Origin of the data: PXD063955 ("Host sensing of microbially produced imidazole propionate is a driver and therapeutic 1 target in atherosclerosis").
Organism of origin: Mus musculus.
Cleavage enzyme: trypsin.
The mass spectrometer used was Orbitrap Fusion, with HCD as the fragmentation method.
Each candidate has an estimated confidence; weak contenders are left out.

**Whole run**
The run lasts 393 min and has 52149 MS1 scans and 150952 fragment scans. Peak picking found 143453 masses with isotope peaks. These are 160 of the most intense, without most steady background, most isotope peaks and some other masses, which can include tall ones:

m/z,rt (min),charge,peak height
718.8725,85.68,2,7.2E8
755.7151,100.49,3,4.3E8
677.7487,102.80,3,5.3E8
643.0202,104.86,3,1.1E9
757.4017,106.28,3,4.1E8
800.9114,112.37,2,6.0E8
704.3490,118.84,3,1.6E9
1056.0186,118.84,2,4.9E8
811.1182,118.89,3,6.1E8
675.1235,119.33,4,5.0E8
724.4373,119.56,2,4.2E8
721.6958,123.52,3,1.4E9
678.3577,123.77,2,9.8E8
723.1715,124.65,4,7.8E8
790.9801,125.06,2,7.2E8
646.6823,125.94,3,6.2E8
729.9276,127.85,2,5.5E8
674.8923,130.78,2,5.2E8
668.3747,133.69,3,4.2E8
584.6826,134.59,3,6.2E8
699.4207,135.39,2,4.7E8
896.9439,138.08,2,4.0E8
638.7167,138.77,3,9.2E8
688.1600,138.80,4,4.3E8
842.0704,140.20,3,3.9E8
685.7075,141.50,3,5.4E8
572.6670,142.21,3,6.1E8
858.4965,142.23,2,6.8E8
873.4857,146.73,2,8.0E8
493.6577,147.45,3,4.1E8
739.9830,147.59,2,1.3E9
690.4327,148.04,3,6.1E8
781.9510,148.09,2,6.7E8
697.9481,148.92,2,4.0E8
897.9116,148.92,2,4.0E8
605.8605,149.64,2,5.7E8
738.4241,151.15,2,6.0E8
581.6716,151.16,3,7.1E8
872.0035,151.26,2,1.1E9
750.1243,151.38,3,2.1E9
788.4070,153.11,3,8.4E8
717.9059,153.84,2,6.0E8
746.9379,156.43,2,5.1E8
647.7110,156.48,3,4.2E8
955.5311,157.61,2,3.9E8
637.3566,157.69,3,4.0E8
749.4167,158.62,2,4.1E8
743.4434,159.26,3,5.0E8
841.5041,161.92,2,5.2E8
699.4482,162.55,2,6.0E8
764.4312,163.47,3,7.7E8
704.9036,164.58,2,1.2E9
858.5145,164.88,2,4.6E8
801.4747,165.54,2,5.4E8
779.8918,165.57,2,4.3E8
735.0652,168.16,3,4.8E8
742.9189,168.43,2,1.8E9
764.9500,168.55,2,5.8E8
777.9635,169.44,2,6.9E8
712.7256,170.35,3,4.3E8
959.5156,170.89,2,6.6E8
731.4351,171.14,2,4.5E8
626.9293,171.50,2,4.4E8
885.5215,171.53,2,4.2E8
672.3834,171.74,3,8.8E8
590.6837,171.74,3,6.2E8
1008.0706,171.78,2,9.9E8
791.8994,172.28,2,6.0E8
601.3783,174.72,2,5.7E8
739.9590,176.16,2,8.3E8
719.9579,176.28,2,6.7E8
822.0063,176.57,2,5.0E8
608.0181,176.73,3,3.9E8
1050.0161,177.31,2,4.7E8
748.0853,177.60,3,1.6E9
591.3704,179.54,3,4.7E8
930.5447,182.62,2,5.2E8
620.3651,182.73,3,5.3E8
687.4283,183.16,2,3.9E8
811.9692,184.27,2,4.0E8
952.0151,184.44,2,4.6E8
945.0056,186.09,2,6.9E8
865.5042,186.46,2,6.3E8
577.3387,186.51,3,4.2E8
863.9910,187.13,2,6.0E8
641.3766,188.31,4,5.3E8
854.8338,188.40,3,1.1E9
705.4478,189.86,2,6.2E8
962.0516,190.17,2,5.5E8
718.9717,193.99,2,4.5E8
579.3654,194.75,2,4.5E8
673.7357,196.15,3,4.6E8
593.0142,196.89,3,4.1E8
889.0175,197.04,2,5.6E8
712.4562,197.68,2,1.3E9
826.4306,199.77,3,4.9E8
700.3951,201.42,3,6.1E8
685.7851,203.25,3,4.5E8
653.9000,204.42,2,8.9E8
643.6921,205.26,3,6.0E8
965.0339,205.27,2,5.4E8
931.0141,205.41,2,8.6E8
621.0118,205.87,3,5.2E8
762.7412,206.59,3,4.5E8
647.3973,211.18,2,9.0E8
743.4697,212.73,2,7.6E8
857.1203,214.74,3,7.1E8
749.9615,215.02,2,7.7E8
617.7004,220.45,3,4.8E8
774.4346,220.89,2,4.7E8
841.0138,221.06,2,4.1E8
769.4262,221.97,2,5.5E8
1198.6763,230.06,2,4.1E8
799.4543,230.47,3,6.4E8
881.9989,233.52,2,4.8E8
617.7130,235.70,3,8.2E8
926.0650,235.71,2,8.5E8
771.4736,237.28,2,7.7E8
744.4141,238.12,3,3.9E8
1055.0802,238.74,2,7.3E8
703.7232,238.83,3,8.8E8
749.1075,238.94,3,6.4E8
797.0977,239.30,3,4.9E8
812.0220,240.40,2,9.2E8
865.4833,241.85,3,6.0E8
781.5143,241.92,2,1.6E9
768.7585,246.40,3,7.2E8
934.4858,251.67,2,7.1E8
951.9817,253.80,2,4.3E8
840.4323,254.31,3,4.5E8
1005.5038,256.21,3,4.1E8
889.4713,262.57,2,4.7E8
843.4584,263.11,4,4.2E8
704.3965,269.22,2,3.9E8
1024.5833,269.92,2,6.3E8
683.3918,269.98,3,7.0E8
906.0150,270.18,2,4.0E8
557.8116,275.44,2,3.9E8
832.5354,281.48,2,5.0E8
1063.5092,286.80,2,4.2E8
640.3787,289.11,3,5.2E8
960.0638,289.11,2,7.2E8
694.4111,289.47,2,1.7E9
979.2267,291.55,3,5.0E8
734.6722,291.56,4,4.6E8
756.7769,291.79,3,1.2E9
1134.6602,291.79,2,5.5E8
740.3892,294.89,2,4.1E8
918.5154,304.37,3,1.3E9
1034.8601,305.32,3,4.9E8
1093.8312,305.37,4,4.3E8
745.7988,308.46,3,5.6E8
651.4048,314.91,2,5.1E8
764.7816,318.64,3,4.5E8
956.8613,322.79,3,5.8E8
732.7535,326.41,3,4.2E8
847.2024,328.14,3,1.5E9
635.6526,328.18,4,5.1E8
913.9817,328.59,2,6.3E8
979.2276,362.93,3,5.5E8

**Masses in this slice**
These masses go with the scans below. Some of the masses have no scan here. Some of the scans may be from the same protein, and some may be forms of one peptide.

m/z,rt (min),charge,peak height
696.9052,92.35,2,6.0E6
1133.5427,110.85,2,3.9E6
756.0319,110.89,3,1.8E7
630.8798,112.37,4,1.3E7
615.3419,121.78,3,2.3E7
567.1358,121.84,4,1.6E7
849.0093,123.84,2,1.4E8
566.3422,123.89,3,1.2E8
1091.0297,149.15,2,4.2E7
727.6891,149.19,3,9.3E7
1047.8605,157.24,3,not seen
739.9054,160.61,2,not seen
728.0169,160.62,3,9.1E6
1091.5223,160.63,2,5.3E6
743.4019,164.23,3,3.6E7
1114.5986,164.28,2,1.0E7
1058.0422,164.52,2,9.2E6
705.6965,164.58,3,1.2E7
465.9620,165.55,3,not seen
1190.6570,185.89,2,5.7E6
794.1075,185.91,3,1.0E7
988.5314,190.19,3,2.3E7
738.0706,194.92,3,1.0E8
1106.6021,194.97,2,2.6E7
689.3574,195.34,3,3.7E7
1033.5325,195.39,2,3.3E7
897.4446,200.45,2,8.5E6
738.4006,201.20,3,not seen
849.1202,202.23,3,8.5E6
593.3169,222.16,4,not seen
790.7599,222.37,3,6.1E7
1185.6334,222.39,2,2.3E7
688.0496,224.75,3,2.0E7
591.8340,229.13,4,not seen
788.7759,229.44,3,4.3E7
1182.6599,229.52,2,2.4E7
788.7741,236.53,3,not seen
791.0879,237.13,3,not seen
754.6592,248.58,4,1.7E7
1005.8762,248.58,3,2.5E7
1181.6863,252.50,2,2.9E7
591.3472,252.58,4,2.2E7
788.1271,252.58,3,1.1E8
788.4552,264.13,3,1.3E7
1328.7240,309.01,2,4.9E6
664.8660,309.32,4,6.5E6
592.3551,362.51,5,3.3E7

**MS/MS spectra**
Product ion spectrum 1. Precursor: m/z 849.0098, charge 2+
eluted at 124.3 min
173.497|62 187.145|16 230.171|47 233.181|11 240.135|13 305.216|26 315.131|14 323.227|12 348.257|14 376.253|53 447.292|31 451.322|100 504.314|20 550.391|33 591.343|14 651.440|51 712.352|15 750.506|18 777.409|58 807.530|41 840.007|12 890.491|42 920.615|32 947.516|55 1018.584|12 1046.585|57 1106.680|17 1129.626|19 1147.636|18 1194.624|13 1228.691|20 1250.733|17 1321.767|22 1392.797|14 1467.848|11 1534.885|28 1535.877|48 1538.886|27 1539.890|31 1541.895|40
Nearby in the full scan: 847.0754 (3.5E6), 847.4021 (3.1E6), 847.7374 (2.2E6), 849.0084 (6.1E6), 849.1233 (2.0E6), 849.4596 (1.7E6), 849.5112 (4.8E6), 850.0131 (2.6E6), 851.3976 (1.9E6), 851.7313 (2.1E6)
What each peak is: y1 (451.322), y2 (550.391), y3 (651.440), y4 (750.506), y5 (807.530), y6 (920.615), y8 (1106.680), y10 (1250.733), y11 (1321.767), b1 (376.253), b2 (447.292), b3 (504.314), b4 (591.343), b6 (777.409), b7 (890.491), b8 (947.516), b9 (1046.585), b10 (1147.636), b10-H2O (1129.626), b11-H2O (1228.691), a1 (348.257), a9 (1018.584), precursor-H2O++ (840.007), tag ion (305.216)
Potential peptides:
* [TMTpro]-AAGSGELGVTVK[TMTpro] 0.99
Source protein: Filamin-B (Flnb, Q80X90)

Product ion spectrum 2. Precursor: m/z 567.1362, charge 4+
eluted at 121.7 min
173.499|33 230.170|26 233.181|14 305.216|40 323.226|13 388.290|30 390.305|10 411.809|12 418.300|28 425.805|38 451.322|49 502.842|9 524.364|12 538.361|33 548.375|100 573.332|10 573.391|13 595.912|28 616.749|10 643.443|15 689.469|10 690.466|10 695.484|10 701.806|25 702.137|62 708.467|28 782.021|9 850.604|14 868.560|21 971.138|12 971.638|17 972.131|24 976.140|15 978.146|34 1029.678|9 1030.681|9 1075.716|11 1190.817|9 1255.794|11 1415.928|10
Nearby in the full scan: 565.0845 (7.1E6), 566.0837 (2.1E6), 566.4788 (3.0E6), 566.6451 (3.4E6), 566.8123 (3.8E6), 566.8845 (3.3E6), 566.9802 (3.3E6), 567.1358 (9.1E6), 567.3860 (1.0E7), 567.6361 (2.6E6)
What each peak is: y1 (451.322), y2 (548.375), y5 (1190.817), y5++ (595.912), y8 (1415.928), y8++ (708.467), y9+++ (616.749), b1 (418.300), b2 (850.604), b2++ (425.805), b4++ (502.842), b5 (1075.716), b5++ (538.361), b8+++ (573.391), a1 (390.305), internal-PGAPLK[TMTpro] (868.560), tag ion (305.216)
Potential peptides:
* [TMTpro]-LK[TMTpro]PGAPLK[TMTpro]PK[TMTpro] 0.99
Source protein: Filamin-B (Flnb, Q80X90)

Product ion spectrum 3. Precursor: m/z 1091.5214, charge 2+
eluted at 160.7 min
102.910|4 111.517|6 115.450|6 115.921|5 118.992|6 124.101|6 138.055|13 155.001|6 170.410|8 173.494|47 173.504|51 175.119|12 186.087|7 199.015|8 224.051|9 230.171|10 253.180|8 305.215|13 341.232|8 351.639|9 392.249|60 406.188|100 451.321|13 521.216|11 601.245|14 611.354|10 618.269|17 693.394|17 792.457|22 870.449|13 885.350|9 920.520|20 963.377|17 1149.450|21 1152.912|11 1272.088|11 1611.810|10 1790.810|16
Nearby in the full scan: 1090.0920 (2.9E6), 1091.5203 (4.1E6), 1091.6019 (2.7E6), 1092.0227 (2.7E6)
What each peak is: y1 (175.119), y3 (406.188), y4 (521.216), y5 (618.269), y8 (963.377), y10 (1149.450), y16 (1790.810), b1 (392.249), b4 (693.394), b5 (792.457), b6 (920.520), y5-NH3 (601.245), tag ion (305.215)
Potential peptides:
* [TMTpro]-SPFGVQIGEAC[Carbamidomethyl]NPN[Deamidated]AC[Carbamidomethyl]R 0.99
Source protein: Filamin-B (Flnb, Q80X90)

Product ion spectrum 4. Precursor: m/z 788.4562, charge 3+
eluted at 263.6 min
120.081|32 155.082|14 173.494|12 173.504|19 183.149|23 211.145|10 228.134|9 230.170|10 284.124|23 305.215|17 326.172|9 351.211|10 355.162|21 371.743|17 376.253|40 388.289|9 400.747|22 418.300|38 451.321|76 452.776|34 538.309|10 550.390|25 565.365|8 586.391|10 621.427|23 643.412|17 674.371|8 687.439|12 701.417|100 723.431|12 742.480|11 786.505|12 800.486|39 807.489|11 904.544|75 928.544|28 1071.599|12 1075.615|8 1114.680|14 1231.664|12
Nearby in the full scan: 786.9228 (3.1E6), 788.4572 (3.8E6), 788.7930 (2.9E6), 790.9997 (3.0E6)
What each peak is: y1 (451.321), y2 (550.390), y3 (621.427), y5 (807.489), y6 (904.544), y6++ (452.776), y8 (1114.680), b1 (376.253), b3 (586.391), b4 (701.417), b5 (800.486), b6 (928.544), b7 (1075.615), b9-H2O (1231.664), internal-PG (155.082), internal-PL-CO (183.149), internal-PL (211.145), internal-VQ (228.134), internal-PGE (284.124), internal-PLN[Deamidated] (326.172), internal-PGEA (355.162), imm(F) (120.081), tag ion (305.215)
Potential peptides:
* [TMTpro]-APLN[Deamidated]VQFSSPLPGEAVK[TMTpro] 0.99
Source protein: Filamin-B (Flnb, Q80X90)

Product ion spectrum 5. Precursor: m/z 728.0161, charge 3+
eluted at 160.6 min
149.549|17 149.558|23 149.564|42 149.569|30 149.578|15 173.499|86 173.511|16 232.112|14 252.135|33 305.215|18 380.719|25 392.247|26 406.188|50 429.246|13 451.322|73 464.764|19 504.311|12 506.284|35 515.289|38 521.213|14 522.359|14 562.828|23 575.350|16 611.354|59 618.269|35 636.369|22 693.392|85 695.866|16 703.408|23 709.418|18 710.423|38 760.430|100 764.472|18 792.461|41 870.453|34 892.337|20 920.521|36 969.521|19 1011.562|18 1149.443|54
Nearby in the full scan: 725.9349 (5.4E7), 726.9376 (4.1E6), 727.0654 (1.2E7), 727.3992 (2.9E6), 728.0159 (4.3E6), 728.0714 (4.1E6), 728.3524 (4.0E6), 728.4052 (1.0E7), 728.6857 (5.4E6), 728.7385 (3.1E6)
The same neutral mass as scan 3, in a different charge state and at about the same time. The peaks in common include scan 3's b1, b4, b5, b6, y3, y4, y5 and y10.
What each peak is: y3 (406.188), y4 (521.213), y5 (618.269), y7 (892.337), y10 (1149.443), b1 (392.247), b3 (636.369), b4 (693.392), b5 (792.461), b6 (920.521), tag ion (305.215)
Potential peptides:
* [TMTpro]-SPFGVQIGEAC[Carbamidomethyl]NPN[Deamidated]AC[Carbamidomethyl]R 0.99
Source protein: Filamin-B (Flnb, Q80X90)

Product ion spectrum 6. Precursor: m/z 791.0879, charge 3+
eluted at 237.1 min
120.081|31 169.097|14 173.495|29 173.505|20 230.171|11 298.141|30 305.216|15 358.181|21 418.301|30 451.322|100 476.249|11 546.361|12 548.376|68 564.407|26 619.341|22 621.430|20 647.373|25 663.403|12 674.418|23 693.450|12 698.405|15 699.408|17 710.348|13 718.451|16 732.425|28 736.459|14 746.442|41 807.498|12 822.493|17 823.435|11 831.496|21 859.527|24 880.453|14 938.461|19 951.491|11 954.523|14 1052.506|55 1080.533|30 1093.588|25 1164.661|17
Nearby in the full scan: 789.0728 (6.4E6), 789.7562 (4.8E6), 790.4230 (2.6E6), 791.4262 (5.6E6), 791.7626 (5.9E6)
What each peak is: y1 (451.322), y2 (548.376), y3 (663.403), b4 (710.348), b5 (823.435), b6 (938.461), b7 (1052.506), internal-PAE (298.141), imm(F) (120.081), tag ion (305.216)
Potential peptides:
* [TMTpro]-SGC[Carbamidomethyl]TIN[Deamidated]NPAEFIVDPK[TMTpro] 0.85
* another sequence or form 0.15
Source protein: Filamin-B (Flnb, Q80X90)

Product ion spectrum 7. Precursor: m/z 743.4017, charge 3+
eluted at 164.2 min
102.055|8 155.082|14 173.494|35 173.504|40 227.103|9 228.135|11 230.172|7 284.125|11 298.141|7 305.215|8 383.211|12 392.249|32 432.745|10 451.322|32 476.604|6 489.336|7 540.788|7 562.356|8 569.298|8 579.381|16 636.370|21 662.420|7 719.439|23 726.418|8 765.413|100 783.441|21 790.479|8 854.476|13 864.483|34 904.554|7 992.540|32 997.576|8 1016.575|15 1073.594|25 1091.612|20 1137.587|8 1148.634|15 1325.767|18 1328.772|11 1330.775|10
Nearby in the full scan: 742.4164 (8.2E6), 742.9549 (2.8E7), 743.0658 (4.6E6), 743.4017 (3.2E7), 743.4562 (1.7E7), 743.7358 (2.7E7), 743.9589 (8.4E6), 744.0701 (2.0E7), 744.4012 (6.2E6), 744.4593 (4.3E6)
What each peak is: y1 (451.322), y2 (579.381), y3 (726.418), y4 (783.441), y5 (854.476), y7++ (540.788), y8 (1137.587), y8++ (569.298), b1 (392.249), b3 (636.370), b4 (765.413), b5 (864.483), b6 (992.540), b7 (1091.612), b8 (1148.634), y2-NH3 (562.356), y3-CH4SO (662.420), y4-CH4SO (719.439), y5-CH4SO (790.479), y7-CH4SO (1016.575), b7-H2O (1073.594), internal-GP (155.082), internal-PE (227.103), internal-VQ (228.135), internal-GPE (284.125), internal-PEA (298.141), imm(E) (102.055), tag ion (305.215)
Potential peptides:
* [TMTpro]-SPFEVQVGPEAGM[Oxidation]QK[TMTpro] 0.99
Source protein: Filamin-B (Flnb, Q80X90)

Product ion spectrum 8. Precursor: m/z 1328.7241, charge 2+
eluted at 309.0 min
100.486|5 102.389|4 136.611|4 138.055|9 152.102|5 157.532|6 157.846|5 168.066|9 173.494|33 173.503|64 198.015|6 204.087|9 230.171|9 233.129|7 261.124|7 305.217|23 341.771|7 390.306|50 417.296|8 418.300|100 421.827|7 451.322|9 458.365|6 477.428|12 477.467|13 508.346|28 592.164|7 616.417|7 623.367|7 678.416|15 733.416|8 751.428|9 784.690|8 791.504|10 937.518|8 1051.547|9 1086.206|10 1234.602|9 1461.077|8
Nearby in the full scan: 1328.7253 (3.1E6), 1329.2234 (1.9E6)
What each peak is: y1 (451.322), y2 (508.346), y3 (623.367), y4 (751.428), y5 (937.518), y6 (1051.547), b1 (418.300), b3 (678.416), b4 (791.504), y4-H2O (733.416), a1 (390.306), internal-PY-CO (233.129), internal-PY (261.124), tag ion (305.217)
Potential peptides:
* [TMTpro]-IPYLPITNFNQNWQDGK[TMTpro] 0.99
Source protein: Filamin-B (Flnb, Q80X90)

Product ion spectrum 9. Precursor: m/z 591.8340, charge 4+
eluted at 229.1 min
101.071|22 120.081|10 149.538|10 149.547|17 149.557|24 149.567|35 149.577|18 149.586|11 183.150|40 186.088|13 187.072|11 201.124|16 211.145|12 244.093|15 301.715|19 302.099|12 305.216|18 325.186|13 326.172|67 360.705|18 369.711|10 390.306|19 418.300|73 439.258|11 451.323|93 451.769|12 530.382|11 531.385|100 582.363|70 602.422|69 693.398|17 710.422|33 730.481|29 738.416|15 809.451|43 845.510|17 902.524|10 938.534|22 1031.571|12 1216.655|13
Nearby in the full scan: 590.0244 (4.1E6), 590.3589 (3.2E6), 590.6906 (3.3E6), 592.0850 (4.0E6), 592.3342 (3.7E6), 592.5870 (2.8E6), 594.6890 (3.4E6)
What each peak is: y1 (451.323), y2 (582.363), y3 (710.422), y5 (938.534), b1 (418.300), b2 (531.385), b3 (602.422), b4 (730.481), b5 (845.510), b6 (902.524), b7 (1031.571), b9 (1216.655), y3-NH3 (693.398), a1 (390.306), internal-PI-CO (183.150), internal-GQ (186.088), internal-GE (187.072), internal-PI (211.145), internal-QD (244.093), internal-DGE (302.099), internal-PID (326.172), internal-PIDI (439.258), imm(Q) (101.071), tag ion (305.216)
Potential peptides:
* [TMTpro]-ILAQDGEGQPIDIQMK[TMTpro] 0.99
Source protein: Filamin-B (Flnb, Q80X90)

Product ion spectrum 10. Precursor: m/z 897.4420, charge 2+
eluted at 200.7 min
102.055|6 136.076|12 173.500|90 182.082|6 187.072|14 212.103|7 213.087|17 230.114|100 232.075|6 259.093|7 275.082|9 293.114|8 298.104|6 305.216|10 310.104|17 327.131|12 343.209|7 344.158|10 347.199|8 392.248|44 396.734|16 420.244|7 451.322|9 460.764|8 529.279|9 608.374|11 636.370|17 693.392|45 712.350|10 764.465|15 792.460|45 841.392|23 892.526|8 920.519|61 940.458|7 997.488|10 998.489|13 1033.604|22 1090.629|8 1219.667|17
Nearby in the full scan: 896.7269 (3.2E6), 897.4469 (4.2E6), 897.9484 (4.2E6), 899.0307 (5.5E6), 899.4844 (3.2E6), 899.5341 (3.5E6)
Compared with scan 5, this peptide measures about 388.16 Da lighter. Shared peaks include that scan's b1, b3, b4, b5 and b6. Shifted by that mass: scan 5's y5 to 230.114 (y2 here).
What each peak is: y2 (230.114), y3 (344.158), b1 (392.248), b3 (636.370), b4 (693.392), b5 (792.460), b6 (920.519), b7 (1033.604), b8 (1090.629), b9 (1219.667), y2-H2O (212.103), y2-NH3 (213.087), y3-NH3 (327.131), a3 (608.374), a5 (764.465), a6 (892.526), internal-GE (187.072), internal-AC[Carbamidomethyl] (232.075), internal-C[Carbamidomethyl]N (275.082), internal-PFGVQ (529.279), imm(E) (102.055), tag ion (305.216)
Potential peptides:
* [TMTpro]-SPFGVQIGEAC[Carbamidomethyl]NPN 0.99
Source protein: Filamin-B (Flnb, Q80X90)

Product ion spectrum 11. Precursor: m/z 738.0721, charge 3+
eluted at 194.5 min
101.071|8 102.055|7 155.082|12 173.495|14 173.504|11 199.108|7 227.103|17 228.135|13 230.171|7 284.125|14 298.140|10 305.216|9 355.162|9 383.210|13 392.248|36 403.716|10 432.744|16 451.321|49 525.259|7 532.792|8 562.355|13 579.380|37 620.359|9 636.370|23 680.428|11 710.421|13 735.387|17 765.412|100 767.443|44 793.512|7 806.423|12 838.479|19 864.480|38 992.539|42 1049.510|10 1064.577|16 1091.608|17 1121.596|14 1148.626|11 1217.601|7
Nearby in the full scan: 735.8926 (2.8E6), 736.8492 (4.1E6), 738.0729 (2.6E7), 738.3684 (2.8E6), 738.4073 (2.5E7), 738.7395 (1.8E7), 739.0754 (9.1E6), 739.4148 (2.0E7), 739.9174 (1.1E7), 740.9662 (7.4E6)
Against scan 7, the neutral mass is about 15.99 Da lighter. Shared peaks include that scan's b3, b4, b5, b6, b7, b8, y1 and y2. Moved by the same mass, divided by the ion's charge: scan 7's y3 to 710.421, y4 to 767.443, y5 to 838.479, y7++ to 532.792, y8 to 1121.596.
What each peak is: y1 (451.321), y2 (579.380), y3 (710.421), y4 (767.443), y5 (838.479), y7 (1064.577), y7++ (532.792), y8 (1121.596), b1 (392.248), b3 (636.370), b4 (765.412), b5 (864.480), b6 (992.539), b7 (1091.608), b8 (1148.626), y2-NH3 (562.355), internal-GP (155.082), internal-PE-CO (199.108), internal-PE (227.103), internal-VQ (228.135), internal-GPE (284.125), internal-PEA (298.140), internal-GPEA (355.162), imm(Q) (101.071), imm(E) (102.055), tag ion (305.216)
Potential peptides:
* [TMTpro]-SPFEVQVGPEAGMQK[TMTpro] 0.99
Source protein: Filamin-B (Flnb, Q80X90)
Another precursor seems to contribute: [TMTpro]-SVEDAQDVSLALTQK[TMTpro] (3+), giving b3 (620.359), y3 (680.428), b4 (735.387), y4 (793.512), b5 (806.423), b7 (1049.510)

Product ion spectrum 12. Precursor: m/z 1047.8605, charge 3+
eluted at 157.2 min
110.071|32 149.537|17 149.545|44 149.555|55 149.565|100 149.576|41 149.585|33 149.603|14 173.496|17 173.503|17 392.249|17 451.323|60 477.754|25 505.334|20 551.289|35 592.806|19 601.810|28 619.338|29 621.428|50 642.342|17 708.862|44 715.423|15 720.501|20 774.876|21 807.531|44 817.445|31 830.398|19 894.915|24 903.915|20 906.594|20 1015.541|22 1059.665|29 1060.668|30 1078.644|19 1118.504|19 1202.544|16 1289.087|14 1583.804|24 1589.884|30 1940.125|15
What each peak is: y1 (451.323), y3 (621.428), y4 (720.501), y5 (807.531), y6 (906.594), y8 (1078.644), b3 (619.338), b5 (817.445), b6++ (477.754), b7++ (551.289), b8++ (601.810), b10++ (708.862), b13++ (903.915), b18++ (1118.504), b8-H2O++ (592.806), b9-H2O++ (642.342), b12-H2O++ (830.398), b13-H2O++ (894.915), b20-H2O++ (1202.544), imm(H) (110.071)
Potential peptides:
* [TMTpro]-ANEPTHFTVDC[Carbamidomethyl]TEAGEGDVSVGIK[TMTpro] 0.99
Source protein: Filamin-B (Flnb, Q80X90)

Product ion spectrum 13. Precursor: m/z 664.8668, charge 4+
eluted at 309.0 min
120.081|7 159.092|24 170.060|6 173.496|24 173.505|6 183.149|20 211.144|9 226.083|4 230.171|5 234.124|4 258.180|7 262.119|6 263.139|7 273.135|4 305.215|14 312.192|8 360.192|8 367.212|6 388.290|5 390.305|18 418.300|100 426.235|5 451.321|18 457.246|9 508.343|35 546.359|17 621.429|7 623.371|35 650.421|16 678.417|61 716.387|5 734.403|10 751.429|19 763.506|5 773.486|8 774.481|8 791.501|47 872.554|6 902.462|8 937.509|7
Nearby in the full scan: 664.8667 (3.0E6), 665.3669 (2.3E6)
The same neutral mass as scan 8, in a different charge state and at about the same time. Shared peaks include that scan's b1, b3, b4, y1, y2, y3, y4 and y5.
What each peak is: y1 (451.321), y2 (508.343), y3 (623.371), y3++ (312.192), y4 (751.429), y5 (937.509), b1 (418.300), b3 (678.417), b4 (791.501), y4-NH3 (734.403), y4-H2O++ (367.212), b4-H2O (773.486), a1 (390.305), a3 (650.421), a4 (763.506), internal-LP-CO (183.149), internal-LP (211.144), internal-NF-CO (234.124), internal-NF (262.119), internal-PITN (426.235), imm(F) (120.081), imm(W) (159.092), tag ion (305.215)
Potential peptides:
* [TMTpro]-IPYLPITNFNQNWQDGK[TMTpro] 0.99
Source protein: Filamin-B (Flnb, Q80X90)

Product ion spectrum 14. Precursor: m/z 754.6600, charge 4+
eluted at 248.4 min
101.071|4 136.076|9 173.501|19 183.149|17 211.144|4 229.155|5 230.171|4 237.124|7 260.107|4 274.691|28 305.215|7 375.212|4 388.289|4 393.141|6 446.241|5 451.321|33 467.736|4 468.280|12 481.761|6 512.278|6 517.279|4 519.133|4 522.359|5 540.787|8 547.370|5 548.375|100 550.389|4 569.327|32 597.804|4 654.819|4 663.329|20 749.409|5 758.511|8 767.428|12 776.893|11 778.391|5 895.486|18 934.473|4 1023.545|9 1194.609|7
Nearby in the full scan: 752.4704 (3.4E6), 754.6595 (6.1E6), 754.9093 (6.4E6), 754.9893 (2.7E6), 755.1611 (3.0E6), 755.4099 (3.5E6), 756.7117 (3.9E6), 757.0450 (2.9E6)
What each peak is: y1 (451.321), y2 (548.375), y2++ (274.691), y4 (758.511), b1 (468.280), b2 (569.327), b4 (767.428), b5 (895.486), b6 (1023.545), b8 (1194.609), internal-PI-CO (183.149), internal-PI (211.144), internal-MQ (260.107), internal-YGGD (393.141), imm(Q) (101.071), imm(Y) (136.076), tag ion (305.215)
Potential peptides:
* [TMTpro]-YTPTQQGNMQVLVTYGGDPIPK[TMTpro] 0.90
Source protein: Filamin-B (Flnb, Q80X90)

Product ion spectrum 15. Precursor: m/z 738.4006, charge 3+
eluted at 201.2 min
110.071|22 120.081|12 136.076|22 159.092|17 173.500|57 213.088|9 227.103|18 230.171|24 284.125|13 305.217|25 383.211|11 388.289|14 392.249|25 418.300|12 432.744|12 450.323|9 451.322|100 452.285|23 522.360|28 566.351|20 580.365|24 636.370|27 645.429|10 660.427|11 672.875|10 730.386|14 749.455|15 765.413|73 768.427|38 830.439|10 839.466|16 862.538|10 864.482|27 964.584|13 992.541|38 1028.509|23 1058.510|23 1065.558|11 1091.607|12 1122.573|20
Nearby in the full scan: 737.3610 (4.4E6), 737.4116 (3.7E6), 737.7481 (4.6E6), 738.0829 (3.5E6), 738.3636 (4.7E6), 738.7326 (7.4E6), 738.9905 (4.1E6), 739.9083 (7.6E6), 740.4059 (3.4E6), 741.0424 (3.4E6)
Against scan 11, this peptide measures about 0.99 Da heavier. Recurring here: that scan's b1, b3, b4, b5, b6, b7 and y1. Moved by the same mass: that scan's y2 to 580.365, y4 to 768.427, y5 to 839.466, y7 to 1065.558, y8 to 1122.573.
What each peak is: y1 (451.322), y2 (580.365), y4 (768.427), y5 (839.466), y7 (1065.558), y8 (1122.573), b1 (392.249), b3 (636.370), b4 (765.413), b5 (864.482), b6 (992.541), b7 (1091.607), internal-PE (227.103), internal-GPE (284.125), imm(F) (120.081), tag ion (305.217)
Potential peptides:
* [TMTpro]-SPFEVQVGPEAGMQ[Deamidated]K[TMTpro] 0.99
Source protein: Filamin-B (Flnb, Q80X90)

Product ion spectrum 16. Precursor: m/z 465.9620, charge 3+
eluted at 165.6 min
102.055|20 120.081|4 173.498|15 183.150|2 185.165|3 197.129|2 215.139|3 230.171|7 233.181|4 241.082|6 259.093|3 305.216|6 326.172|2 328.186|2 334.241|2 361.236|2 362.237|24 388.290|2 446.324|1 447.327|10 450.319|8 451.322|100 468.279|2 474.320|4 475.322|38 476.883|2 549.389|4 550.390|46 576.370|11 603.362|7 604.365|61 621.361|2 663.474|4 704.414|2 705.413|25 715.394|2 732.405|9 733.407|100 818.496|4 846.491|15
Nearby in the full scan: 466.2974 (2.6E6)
What each peak is: y1 (451.322), y2 (550.390), y3 (663.474), b1 (362.237), b2 (475.322), b3 (604.365), b4 (733.407), b5 (846.491), b4-H2O (715.394), a1 (334.241), a2 (447.327), a3 (576.370), a4 (705.413), a5 (818.496), internal-EE-H2O (241.082), internal-EE (259.093), imm(E) (102.055), tag ion (305.216)
Potential peptides:
* [TMTpro]-GLEELVK[TMTpro] 0.98
Source protein: Filamin-B (Flnb, Q80X90)

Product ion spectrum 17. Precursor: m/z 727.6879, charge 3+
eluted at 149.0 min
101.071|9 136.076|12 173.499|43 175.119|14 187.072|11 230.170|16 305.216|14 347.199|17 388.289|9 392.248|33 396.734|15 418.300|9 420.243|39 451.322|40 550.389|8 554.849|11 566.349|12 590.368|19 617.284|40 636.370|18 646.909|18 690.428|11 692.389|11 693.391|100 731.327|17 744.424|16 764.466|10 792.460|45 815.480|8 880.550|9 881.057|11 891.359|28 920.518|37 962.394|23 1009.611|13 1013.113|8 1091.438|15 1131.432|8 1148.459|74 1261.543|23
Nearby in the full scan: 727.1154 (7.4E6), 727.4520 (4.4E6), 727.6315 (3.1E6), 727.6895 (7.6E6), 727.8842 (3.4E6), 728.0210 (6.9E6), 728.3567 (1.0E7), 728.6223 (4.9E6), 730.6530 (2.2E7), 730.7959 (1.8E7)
Against scan 5, the neutral mass is about 0.98 Da lighter. Recurring here: that scan's b1, b3, b4, b5 and b6. Shifted by that mass: scan 5's y5 to 617.284, y7 to 891.359, y10 to 1148.459.
What each peak is: y1 (175.119), y5 (617.284), y6 (731.327), y7 (891.359), y8 (962.394), y9 (1091.438), y10 (1148.459), y11 (1261.543), b1 (392.248), b3 (636.370), b4 (693.391), b5 (792.460), b6 (920.518), y10-NH3 (1131.432), a5 (764.466), internal-GE (187.072), imm(Q) (101.071), tag ion (305.216)
Potential peptides:
* [TMTpro]-SPFGVQIGEAC[Carbamidomethyl]NPNAC[Carbamidomethyl]R 0.99
Source protein: Filamin-B (Flnb, Q80X90)

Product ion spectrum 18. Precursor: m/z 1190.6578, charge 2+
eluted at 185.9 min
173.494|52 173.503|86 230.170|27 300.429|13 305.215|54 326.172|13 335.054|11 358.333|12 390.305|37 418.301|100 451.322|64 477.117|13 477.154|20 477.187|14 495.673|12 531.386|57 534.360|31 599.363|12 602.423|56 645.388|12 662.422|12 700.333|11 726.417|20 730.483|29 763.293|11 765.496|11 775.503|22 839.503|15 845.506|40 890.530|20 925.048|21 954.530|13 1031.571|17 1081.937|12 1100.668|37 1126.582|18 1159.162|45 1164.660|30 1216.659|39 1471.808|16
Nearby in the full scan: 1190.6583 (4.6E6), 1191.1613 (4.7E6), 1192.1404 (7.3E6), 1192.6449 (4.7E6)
Against scan 9, the neutral mass is about 15.99 Da heavier. The peaks in common include that scan's b1, b2, b3, b4, b5, b7, b9 and y1. Shifted by that mass: that scan's y3 to 726.417, y5 to 954.530.
What each peak is: y1 (451.322), y3 (726.417), y4 (839.503), y5 (954.530), y7 (1164.660), b1 (418.301), b2 (531.386), b3 (602.423), b4 (730.483), b5 (845.506), b7 (1031.571), b9 (1216.659), y2-CH4SO (534.360), y3-CH4SO (662.422), y4-CH4SO (775.503), y5-CH4SO (890.530), y7-CH4SO (1100.668), y11-CH4SO (1471.808), a1 (390.305), internal-PID (326.172), tag ion (305.215)
Potential peptides:
* [TMTpro]-ILAQDGEGQPIDIQM[Oxidation]K[TMTpro] 0.99
Source protein: Filamin-B (Flnb, Q80X90)

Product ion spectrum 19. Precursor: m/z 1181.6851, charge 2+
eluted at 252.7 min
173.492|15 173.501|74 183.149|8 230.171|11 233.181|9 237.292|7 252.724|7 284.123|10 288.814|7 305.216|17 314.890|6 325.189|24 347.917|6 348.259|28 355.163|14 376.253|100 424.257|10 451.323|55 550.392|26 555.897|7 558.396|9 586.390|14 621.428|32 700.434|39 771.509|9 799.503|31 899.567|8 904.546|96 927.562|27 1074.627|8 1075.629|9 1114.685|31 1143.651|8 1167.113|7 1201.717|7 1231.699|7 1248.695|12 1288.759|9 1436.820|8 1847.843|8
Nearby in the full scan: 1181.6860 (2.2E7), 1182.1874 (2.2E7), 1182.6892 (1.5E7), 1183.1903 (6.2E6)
Against scan 4, the neutral mass is about 0.99 Da lighter. Shared peaks include scan 4's b1, b3, y1, y2, y3, y6 and y8. Moved by the same mass: that scan's b4 to 700.434, b5 to 799.503, b6 to 927.562, b7 to 1074.627.
What each peak is: y1 (451.323), y2 (550.392), y3 (621.428), y6 (904.546), y8 (1114.685), y9 (1201.717), y10 (1288.759), b1 (376.253), b3 (586.390), b4 (700.434), b5 (799.503), b6 (927.562), b7 (1074.627), b9 (1248.695), b8-H2O (1143.651), a1 (348.259), a3 (558.396), a5 (771.509), a6 (899.567), internal-PGE (284.123), internal-PLN (325.189), internal-PGEA (355.163), internal-PLNV (424.257), tag ion (305.216), b7 isotope (1075.629)
Potential peptides:
* [TMTpro]-APLNVQFSSPLPGEAVK[TMTpro] 0.99
Source protein: Filamin-B (Flnb, Q80X90)

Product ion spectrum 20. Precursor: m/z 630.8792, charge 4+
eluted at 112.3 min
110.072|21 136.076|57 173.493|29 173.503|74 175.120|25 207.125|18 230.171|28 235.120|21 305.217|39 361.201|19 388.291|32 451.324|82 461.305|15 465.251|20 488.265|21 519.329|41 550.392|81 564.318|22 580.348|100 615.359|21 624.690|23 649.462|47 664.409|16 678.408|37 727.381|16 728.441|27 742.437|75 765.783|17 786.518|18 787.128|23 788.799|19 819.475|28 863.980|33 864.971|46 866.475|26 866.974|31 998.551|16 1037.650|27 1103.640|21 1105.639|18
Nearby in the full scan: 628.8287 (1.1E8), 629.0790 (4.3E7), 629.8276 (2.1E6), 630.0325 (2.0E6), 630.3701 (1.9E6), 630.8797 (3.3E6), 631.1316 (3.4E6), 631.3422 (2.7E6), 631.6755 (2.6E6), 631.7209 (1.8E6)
What each peak is: y1 (451.324), y2 (550.392), y3 (649.462), y4 (786.518), y7 (1037.650), y7++ (519.329), b1 (465.251), b2 (564.318), b3 (727.381), b4++ (580.348), b6++ (678.408), b7++ (742.437), b9++ (819.475), b11+++ (624.690), internal-PH-CO (207.125), internal-PH (235.120), internal-PGPHV (488.265), imm(H) (110.072), imm(Y) (136.076), tag ion (305.217)
Potential peptides:
* [TMTpro]-C[Carbamidomethyl]VYK[TMTpro]PVQPGPHVVK[TMTpro] 0.99
Source protein: Filamin-B (Flnb, Q80X90)

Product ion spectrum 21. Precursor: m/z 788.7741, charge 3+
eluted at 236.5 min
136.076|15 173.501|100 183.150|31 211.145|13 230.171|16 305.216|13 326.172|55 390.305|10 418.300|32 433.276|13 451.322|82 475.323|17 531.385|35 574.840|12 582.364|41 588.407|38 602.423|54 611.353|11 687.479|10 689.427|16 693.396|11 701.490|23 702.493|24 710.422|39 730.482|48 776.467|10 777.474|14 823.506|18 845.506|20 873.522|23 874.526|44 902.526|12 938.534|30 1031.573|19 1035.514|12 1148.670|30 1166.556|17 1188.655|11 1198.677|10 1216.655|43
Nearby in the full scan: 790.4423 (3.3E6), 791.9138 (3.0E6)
The same neutral mass as scan 9, in a different charge state, but 7 min later. The peaks in common include that scan's b5, b6, b7, b9, y1, y2, y3 and y5.
What each peak is: y1 (451.322), y2 (582.364), y3 (710.422), y4 (823.506), y5 (938.534), y7 (1148.670), y7++ (574.840), b1 (418.300), b2 (531.385), b3 (602.423), b4 (730.482), b5 (845.506), b6 (902.526), b7 (1031.573), b9 (1216.655), y3-NH3 (693.396), a1 (390.305), a9 (1188.655), internal-PI-CO (183.150), internal-PI (211.145), internal-PID (326.172), tag ion (305.216)
Potential peptides:
* [TMTpro]-ILAQDGEGQPIDIQMK[TMTpro] 0.99
Source protein: Filamin-B (Flnb, Q80X90)
Another precursor seems to contribute: [TMTpro]-GLLLPPPMK[TMTpro] (2+), giving b2 (475.323), b3 (588.407), b4 (701.490), y4 (776.467), y5 (873.522)

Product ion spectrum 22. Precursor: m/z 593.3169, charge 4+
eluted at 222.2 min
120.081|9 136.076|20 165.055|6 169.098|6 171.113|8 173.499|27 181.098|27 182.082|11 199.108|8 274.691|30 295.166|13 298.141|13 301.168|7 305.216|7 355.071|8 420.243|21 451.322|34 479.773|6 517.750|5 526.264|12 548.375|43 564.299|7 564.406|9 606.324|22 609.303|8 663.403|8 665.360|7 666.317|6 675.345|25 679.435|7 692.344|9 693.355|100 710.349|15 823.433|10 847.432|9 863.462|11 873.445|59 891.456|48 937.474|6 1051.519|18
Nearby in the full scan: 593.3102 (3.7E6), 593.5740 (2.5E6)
Compared with scan 6, this peptide measures about 1.00 Da lighter. The peaks in common include scan 6's b4, b5, y1, y2 and y3. Moved by the same mass: scan 6's b6 to 937.474, b7 to 1051.519.
What each peak is: y1 (451.322), y2 (548.375), y2++ (274.691), y3 (663.403), b3 (609.303), b4 (710.349), b5 (823.433), b6 (937.474), b7 (1051.519), b4-H2O (692.344), internal-PAE (298.141), imm(F) (120.081), tag ion (305.216)
Potential peptides:
* [TMTpro]-SGC[Carbamidomethyl]TINNPAEFIVDPK[TMTpro] 0.90
Source protein: Filamin-B (Flnb, Q80X90)

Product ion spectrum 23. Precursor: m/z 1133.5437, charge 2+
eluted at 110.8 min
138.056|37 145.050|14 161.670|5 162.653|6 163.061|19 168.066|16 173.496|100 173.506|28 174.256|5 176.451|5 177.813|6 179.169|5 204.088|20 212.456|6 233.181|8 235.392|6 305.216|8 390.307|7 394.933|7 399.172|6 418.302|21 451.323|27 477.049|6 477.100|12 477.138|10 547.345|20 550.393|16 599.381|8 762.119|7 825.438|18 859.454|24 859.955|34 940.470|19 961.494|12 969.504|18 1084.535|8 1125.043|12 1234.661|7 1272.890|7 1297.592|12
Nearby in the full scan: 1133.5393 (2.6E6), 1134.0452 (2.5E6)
What each peak is: y1 (451.323), y2 (550.393), y6 (969.504), y7 (1084.535), b1 (418.302), b2 (547.345), b4 (825.438), b5 (940.470), b8 (1297.592), a1 (390.307), precursor-NH3++ (1125.043), tag ion (305.216)
Potential peptides:
* [TMTpro]-IEYDDQNDGSC[Carbamidomethyl]DVK[TMTpro] 0.99
Source protein: Filamin-B (Flnb, Q80X90)

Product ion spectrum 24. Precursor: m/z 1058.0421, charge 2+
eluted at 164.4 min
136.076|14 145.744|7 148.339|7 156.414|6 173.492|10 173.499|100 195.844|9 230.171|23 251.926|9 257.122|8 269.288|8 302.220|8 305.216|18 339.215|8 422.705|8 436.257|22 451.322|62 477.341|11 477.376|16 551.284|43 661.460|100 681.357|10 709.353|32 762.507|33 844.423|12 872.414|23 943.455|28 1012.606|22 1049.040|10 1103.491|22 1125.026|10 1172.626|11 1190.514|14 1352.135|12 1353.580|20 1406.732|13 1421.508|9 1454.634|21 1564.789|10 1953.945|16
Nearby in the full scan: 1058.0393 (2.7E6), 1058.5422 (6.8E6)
What each peak is: y1 (451.322), y3 (661.460), y4 (762.507), y6 (1012.606), y7 (1172.626), y9 (1406.732), y11 (1564.789), b1 (436.257), b2 (551.284), b4 (709.353), b5 (872.414), b6 (943.455), b7 (1103.491), b8 (1190.514), b9 (1353.580), b10 (1454.634), a4 (681.357), a5 (844.423), precursor-H2O++ (1049.040), imm(Y) (136.076), tag ion (305.216)
Potential peptides:
* [TMTpro]-MDGTYAC[Carbamidomethyl]SYTPLK[TMTpro] 0.99
Source protein: Filamin-B (Flnb, Q80X90)

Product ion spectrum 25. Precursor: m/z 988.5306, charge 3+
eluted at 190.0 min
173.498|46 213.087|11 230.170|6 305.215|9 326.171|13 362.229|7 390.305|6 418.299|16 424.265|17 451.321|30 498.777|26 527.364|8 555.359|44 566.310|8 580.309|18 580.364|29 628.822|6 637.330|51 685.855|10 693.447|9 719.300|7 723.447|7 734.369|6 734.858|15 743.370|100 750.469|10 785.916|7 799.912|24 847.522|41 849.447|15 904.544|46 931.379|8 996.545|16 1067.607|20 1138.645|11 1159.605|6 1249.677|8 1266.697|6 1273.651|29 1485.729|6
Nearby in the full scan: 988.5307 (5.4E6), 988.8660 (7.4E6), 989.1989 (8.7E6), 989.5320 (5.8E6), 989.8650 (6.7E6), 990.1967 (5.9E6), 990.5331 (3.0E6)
What each peak is: y1 (451.321), y2 (580.364), y3 (693.447), y4 (750.469), y5 (847.522), y5++ (424.265), y6 (904.544), y7 (1067.607), y8 (1138.645), y9 (1266.697), b1 (418.299), b2 (555.359), b4 (723.447), b4++ (362.229), b7 (996.545), b7++ (498.777), b8 (1159.605), b8++ (580.309), b9 (1273.651), b9++ (637.330), b10++ (685.855), b11 (1485.729), b11++ (743.370), b12++ (799.912), b13++ (849.447), y9-NH3 (1249.677), b9-NH3++ (628.822), b11-H2O++ (734.369), b11-NH3++ (734.858), a1 (390.305), a2 (527.364), internal-PD (213.087), internal-PDL (326.171), tag ion (305.215)
Potential peptides:
* [TMTpro]-IHPATGDYNPDLVQAYGPGLEK[TMTpro] 0.99
Source protein: Filamin-B (Flnb, Q80X90)

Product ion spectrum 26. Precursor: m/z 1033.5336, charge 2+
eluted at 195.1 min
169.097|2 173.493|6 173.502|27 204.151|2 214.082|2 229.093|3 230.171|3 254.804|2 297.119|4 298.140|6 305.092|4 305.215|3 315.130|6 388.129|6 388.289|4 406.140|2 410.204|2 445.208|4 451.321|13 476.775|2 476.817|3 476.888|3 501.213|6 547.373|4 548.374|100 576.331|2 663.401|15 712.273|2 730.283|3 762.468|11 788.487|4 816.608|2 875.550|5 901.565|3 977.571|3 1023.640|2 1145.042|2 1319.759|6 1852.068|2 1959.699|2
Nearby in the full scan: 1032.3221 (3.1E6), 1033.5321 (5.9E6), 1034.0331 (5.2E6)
Compared with scan 22, this peptide measures about 304.19 Da lighter. Recurring here: that scan's y1, y2 and y3.
What each peak is: y1 (451.321), y2 (548.374), y3 (663.401), y4 (762.468), y5 (875.550), y9 (1319.759), b3 (305.092), b4 (406.140), b4-H2O (388.129), b5-H2O (501.213), b7-NH3 (730.283), internal-PA (169.097), internal-NN (229.093), internal-PAE (298.140), internal-PAEF (445.208), tag ion (305.215)
Potential peptides:
* SGC[Carbamidomethyl]TINNPAEFIVDPK[TMTpro] 0.99
Source protein: Filamin-B (Flnb, Q80X90)

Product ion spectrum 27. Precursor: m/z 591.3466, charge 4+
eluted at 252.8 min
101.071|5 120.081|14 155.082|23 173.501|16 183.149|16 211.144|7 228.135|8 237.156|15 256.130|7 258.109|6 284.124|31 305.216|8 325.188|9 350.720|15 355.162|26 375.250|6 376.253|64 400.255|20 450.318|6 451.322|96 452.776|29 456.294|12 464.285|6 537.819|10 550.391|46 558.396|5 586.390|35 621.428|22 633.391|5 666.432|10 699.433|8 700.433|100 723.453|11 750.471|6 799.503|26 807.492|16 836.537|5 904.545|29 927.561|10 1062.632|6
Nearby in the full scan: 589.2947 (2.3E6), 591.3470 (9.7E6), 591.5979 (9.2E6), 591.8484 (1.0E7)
Same neutral mass as scan 19, in a different charge state and at about the same time. Recurring here: scan 19's b3, b4, b5, b6, y1, y2, y3 and y6.
What each peak is: y1 (451.322), y2 (550.391), y3 (621.428), y4 (750.471), y5 (807.492), y6 (904.545), y6++ (452.776), b1 (376.253), b3 (586.390), b4 (700.433), b5 (799.503), b6 (927.561), a3 (558.396), internal-PG (155.082), internal-PL-CO (183.149), internal-PL (211.144), internal-LN (228.135), internal-GEA (258.109), internal-PGE (284.124), internal-PLN (325.188), internal-PGEA (355.162), imm(Q) (101.071), imm(F) (120.081), tag ion (305.216)
Potential peptides:
* [TMTpro]-APLNVQFSSPLPGEAVK[TMTpro] 0.99
Source protein: Filamin-B (Flnb, Q80X90)

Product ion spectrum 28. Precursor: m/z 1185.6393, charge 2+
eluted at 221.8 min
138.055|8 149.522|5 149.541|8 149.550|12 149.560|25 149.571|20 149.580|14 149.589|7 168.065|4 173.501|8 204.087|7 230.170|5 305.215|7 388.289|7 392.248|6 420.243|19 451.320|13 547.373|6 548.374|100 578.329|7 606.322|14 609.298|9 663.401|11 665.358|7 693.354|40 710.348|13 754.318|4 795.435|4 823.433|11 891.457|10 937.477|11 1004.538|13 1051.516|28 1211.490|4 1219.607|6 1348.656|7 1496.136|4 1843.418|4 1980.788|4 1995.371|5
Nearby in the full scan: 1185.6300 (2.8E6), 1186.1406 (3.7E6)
The same neutral mass as scan 22, at another charge and at about the same time. Shared peaks include that scan's b3, b4, b5, b6, b7, y1, y2 and y3.
What each peak is: y1 (451.320), y2 (548.374), y3 (663.401), b1 (392.248), b3 (609.298), b4 (710.348), b5 (823.433), b6 (937.477), b7 (1051.516), b9 (1219.607), b10 (1348.656), a5 (795.435), tag ion (305.215)
Potential peptides:
* [TMTpro]-SGC[Carbamidomethyl]TINNPAEFIVDPK[TMTpro] 0.99
Source protein: Filamin-B (Flnb, Q80X90)

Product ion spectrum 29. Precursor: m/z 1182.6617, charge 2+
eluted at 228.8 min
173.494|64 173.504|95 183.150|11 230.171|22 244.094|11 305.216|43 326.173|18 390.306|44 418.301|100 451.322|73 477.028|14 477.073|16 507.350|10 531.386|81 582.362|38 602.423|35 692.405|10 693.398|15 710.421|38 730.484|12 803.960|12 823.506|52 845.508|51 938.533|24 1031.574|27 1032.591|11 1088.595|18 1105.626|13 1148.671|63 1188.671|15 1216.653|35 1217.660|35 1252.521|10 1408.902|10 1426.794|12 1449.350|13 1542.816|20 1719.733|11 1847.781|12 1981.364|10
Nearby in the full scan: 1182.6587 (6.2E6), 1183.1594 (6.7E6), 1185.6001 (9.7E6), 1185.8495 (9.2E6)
The same neutral mass as scan 9, at another charge and at about the same time. Recurring here: scan 9's b4, b5, b7, b9, y1, y2, y3 and y5.
What each peak is: y1 (451.322), y2 (582.362), y3 (710.421), y4 (823.506), y5 (938.533), y7 (1148.671), b1 (418.301), b2 (531.386), b3 (602.423), b4 (730.484), b5 (845.508), b7 (1031.574), b8 (1088.595), b9 (1216.653), b11 (1426.794), y3-NH3 (693.398), a1 (390.306), internal-QD (244.094), internal-PID (326.173), tag ion (305.216), b9 isotope (1217.660)
Potential peptides:
* [TMTpro]-ILAQDGEGQPIDIQMK[TMTpro] 0.99
Source protein: Filamin-B (Flnb, Q80X90)

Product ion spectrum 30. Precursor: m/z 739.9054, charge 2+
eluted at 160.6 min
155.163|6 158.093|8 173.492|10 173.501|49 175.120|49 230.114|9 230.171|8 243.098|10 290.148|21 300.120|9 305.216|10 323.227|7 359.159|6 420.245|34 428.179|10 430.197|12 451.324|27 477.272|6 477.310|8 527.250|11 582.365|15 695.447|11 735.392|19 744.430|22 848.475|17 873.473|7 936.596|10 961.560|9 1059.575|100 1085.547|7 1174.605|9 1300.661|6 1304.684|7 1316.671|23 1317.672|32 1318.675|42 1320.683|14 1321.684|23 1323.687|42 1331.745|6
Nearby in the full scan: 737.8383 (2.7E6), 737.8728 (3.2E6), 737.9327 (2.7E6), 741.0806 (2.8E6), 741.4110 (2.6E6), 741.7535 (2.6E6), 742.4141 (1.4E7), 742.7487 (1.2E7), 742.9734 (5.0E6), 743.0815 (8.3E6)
What each peak is: y1 (175.120), y2 (290.148), y6 (744.430), y7 (873.473), y9 (1059.575), b1 (420.245), b4 (735.392), b5 (848.475), b6 (961.560), y1-NH3 (158.093), tag ion (305.216)
Potential peptides:
* [TMTpro]-N[Deamidated]SVELLVEDR 0.99
Source protein: Filamin-B (Flnb, Q80X90)

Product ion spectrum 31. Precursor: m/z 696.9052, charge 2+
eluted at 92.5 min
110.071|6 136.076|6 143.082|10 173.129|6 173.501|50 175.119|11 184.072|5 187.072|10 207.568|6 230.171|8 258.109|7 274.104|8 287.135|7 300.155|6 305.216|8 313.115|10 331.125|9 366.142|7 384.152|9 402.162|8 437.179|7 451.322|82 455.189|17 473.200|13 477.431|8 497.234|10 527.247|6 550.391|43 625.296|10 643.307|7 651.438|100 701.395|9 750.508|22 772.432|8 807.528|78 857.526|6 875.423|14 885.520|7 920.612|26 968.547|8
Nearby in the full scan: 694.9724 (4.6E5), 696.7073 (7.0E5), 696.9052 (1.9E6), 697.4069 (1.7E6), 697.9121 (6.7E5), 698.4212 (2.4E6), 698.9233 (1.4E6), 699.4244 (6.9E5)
Against scan 1, this peptide measures about 304.21 Da lighter. Shared peaks include that scan's y1, y2, y3, y4, y5 and y6. Shifted by that mass: that scan's b2 to 143.082, b4 to 287.135, b6 to 473.200, b8 to 643.307.
What each peak is: y1 (451.322), y2 (550.391), y3 (651.438), y4 (750.508), y5 (807.528), y6 (920.612), b2 (143.082), b4 (287.135), b6 (473.200), b8 (643.307), b6-H2O (455.189), b8-H2O (625.296), internal-GE (187.072), internal-SGE (274.104), internal-GEL (300.155), internal-GSGE (331.125), tag ion (305.216)
Potential peptides:
* AAGSGELGVTVK[TMTpro] 0.99
Source protein: Filamin-B (Flnb, Q80X90)

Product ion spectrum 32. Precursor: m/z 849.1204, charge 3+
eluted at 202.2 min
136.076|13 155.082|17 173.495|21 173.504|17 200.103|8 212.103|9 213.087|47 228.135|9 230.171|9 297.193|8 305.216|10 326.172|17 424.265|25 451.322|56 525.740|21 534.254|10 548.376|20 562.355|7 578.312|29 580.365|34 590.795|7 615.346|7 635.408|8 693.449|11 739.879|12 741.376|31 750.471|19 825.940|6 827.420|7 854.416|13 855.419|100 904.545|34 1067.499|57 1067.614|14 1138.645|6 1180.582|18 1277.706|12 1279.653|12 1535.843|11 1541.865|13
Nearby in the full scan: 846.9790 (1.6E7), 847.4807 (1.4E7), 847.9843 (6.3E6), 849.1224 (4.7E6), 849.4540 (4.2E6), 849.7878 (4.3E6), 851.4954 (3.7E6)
Relative to scan 25, this peptide measures about 418.23 Da lighter. The peaks in common include that scan's y1, y2, y3, y4, y5++, y6, y7 and y8. Shifted by that mass: that scan's b7 to 578.312 (b3 here), b8 to 741.376 (b4 here), b9 to 855.419 (b5 here), b11 to 1067.499 (b7 here).
What each peak is: y1 (451.322), y2 (580.365), y3 (693.449), y4 (750.471), y5++ (424.265), y6 (904.545), y7 (1067.614), y8 (1138.645), b3 (578.312), b4 (741.376), b5 (855.419), b7 (1067.499), b8 (1180.582), b9 (1279.653), y2-H2O (562.355), a5 (827.420), internal-GP (155.082), internal-QA (200.103), internal-NP (212.103), internal-PD (213.087), internal-VQ (228.135), internal-PDL (326.172), imm(Y) (136.076), tag ion (305.216)
Potential peptides:
* [TMTpro]-TGDYNPDLVQAYGPGLEK[TMTpro] 0.99
Source protein: Filamin-B (Flnb, Q80X90)

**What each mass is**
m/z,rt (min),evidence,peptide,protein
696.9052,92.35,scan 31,AAGSGELGVTVK[TMTpro],Flnb
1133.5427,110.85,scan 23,[TMTpro]-IEYDDQNDGSC[Carbamidomethyl]DVK[TMTpro],Flnb
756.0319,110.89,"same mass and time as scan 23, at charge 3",[TMTpro]-IEYDDQNDGSC[Carbamidomethyl]DVK[TMTpro],Flnb
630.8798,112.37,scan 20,[TMTpro]-C[Carbamidomethyl]VYK[TMTpro]PVQPGPHVVK[TMTpro],Flnb
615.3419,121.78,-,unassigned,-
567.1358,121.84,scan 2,[TMTpro]-LK[TMTpro]PGAPLK[TMTpro]PK[TMTpro],Flnb
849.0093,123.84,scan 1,[TMTpro]-AAGSGELGVTVK[TMTpro],Flnb
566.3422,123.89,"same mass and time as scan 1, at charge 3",[TMTpro]-AAGSGELGVTVK[TMTpro],Flnb
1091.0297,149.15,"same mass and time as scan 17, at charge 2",[TMTpro]-SPFGVQIGEAC[Carbamidomethyl]NPNAC[Carbamidomethyl]R,Flnb
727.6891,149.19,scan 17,[TMTpro]-SPFGVQIGEAC[Carbamidomethyl]NPNAC[Carbamidomethyl]R,Flnb
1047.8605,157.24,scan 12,[TMTpro]-ANEPTHFTVDC[Carbamidomethyl]TEAGEGDVSVGIK[TMTpro],Flnb
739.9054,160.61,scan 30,[TMTpro]-N[Deamidated]SVELLVEDR,Flnb
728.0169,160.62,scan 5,[TMTpro]-SPFGVQIGEAC[Carbamidomethyl]NPN[Deamidated]AC[Carbamidomethyl]R,Flnb
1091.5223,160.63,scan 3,[TMTpro]-SPFGVQIGEAC[Carbamidomethyl]NPN[Deamidated]AC[Carbamidomethyl]R,Flnb
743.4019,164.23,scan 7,[TMTpro]-SPFEVQVGPEAGM[Oxidation]QK[TMTpro],Flnb
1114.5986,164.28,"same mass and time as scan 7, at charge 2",[TMTpro]-SPFEVQVGPEAGM[Oxidation]QK[TMTpro],Flnb
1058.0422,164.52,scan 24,[TMTpro]-MDGTYAC[Carbamidomethyl]SYTPLK[TMTpro],Flnb
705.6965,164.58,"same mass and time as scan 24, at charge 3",[TMTpro]-MDGTYAC[Carbamidomethyl]SYTPLK[TMTpro],Flnb
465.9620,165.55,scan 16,[TMTpro]-GLEELVK[TMTpro],Flnb
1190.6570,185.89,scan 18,[TMTpro]-ILAQDGEGQPIDIQM[Oxidation]K[TMTpro],Flnb
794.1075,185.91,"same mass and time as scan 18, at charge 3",[TMTpro]-ILAQDGEGQPIDIQM[Oxidation]K[TMTpro],Flnb
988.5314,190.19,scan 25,[TMTpro]-IHPATGDYNPDLVQAYGPGLEK[TMTpro],Flnb
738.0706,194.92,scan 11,[TMTpro]-SPFEVQVGPEAGMQK[TMTpro],Flnb
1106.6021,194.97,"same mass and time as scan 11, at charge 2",[TMTpro]-SPFEVQVGPEAGMQK[TMTpro],Flnb
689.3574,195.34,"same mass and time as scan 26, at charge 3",SGC[Carbamidomethyl]TINNPAEFIVDPK[TMTpro],Flnb
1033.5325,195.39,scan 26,SGC[Carbamidomethyl]TINNPAEFIVDPK[TMTpro],Flnb
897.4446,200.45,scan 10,[TMTpro]-SPFGVQIGEAC[Carbamidomethyl]NPN,Flnb
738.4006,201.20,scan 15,[TMTpro]-SPFEVQVGPEAGMQ[Deamidated]K[TMTpro],Flnb
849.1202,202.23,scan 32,[TMTpro]-TGDYNPDLVQAYGPGLEK[TMTpro],Flnb
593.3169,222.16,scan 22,[TMTpro]-SGC[Carbamidomethyl]TINNPAEFIVDPK[TMTpro],Flnb
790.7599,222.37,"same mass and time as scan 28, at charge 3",[TMTpro]-SGC[Carbamidomethyl]TINNPAEFIVDPK[TMTpro],Flnb
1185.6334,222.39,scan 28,[TMTpro]-SGC[Carbamidomethyl]TINNPAEFIVDPK[TMTpro],Flnb
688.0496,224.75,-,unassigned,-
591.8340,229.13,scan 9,[TMTpro]-ILAQDGEGQPIDIQMK[TMTpro],Flnb
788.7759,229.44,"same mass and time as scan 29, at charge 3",[TMTpro]-ILAQDGEGQPIDIQMK[TMTpro],Flnb
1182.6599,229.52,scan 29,[TMTpro]-ILAQDGEGQPIDIQMK[TMTpro],Flnb
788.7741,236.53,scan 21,[TMTpro]-ILAQDGEGQPIDIQMK[TMTpro],Flnb
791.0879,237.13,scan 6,[TMTpro]-SGC[Carbamidomethyl]TIN[Deamidated]NPAEFIVDPK[TMTpro],Flnb
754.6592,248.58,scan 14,[TMTpro]-YTPTQQGNMQVLVTYGGDPIPK[TMTpro],Flnb
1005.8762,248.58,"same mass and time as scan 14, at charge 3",[TMTpro]-YTPTQQGNMQVLVTYGGDPIPK[TMTpro],Flnb
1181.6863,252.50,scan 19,[TMTpro]-APLNVQFSSPLPGEAVK[TMTpro],Flnb
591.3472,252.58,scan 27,[TMTpro]-APLNVQFSSPLPGEAVK[TMTpro],Flnb
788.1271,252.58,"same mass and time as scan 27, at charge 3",[TMTpro]-APLNVQFSSPLPGEAVK[TMTpro],Flnb
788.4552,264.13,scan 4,[TMTpro]-APLN[Deamidated]VQFSSPLPGEAVK[TMTpro],Flnb
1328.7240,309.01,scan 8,[TMTpro]-IPYLPITNFNQNWQDGK[TMTpro],Flnb
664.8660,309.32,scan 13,[TMTpro]-IPYLPITNFNQNWQDGK[TMTpro],Flnb
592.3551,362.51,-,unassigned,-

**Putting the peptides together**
- Scans 1, 2, 3, 4, 5, 6, 7, 8, 9, 10, 11, 12, 13, 14, 15, 16, 17, 18, 19, 20, 21, 22, 23, 24, 25, 26, 27, 28, 29, 30, 31 and 32: 18 peptides of Filamin-B (Flnb, Q80X90). These scans cover residues 153-169, 242-251, 400-409, 416-429, 440-456, 481-492, 496-502, 537-551, 594-607, 636-673, 682-697, 700-712, 759-782, 878-894 and 910-931 of its 2602 residues.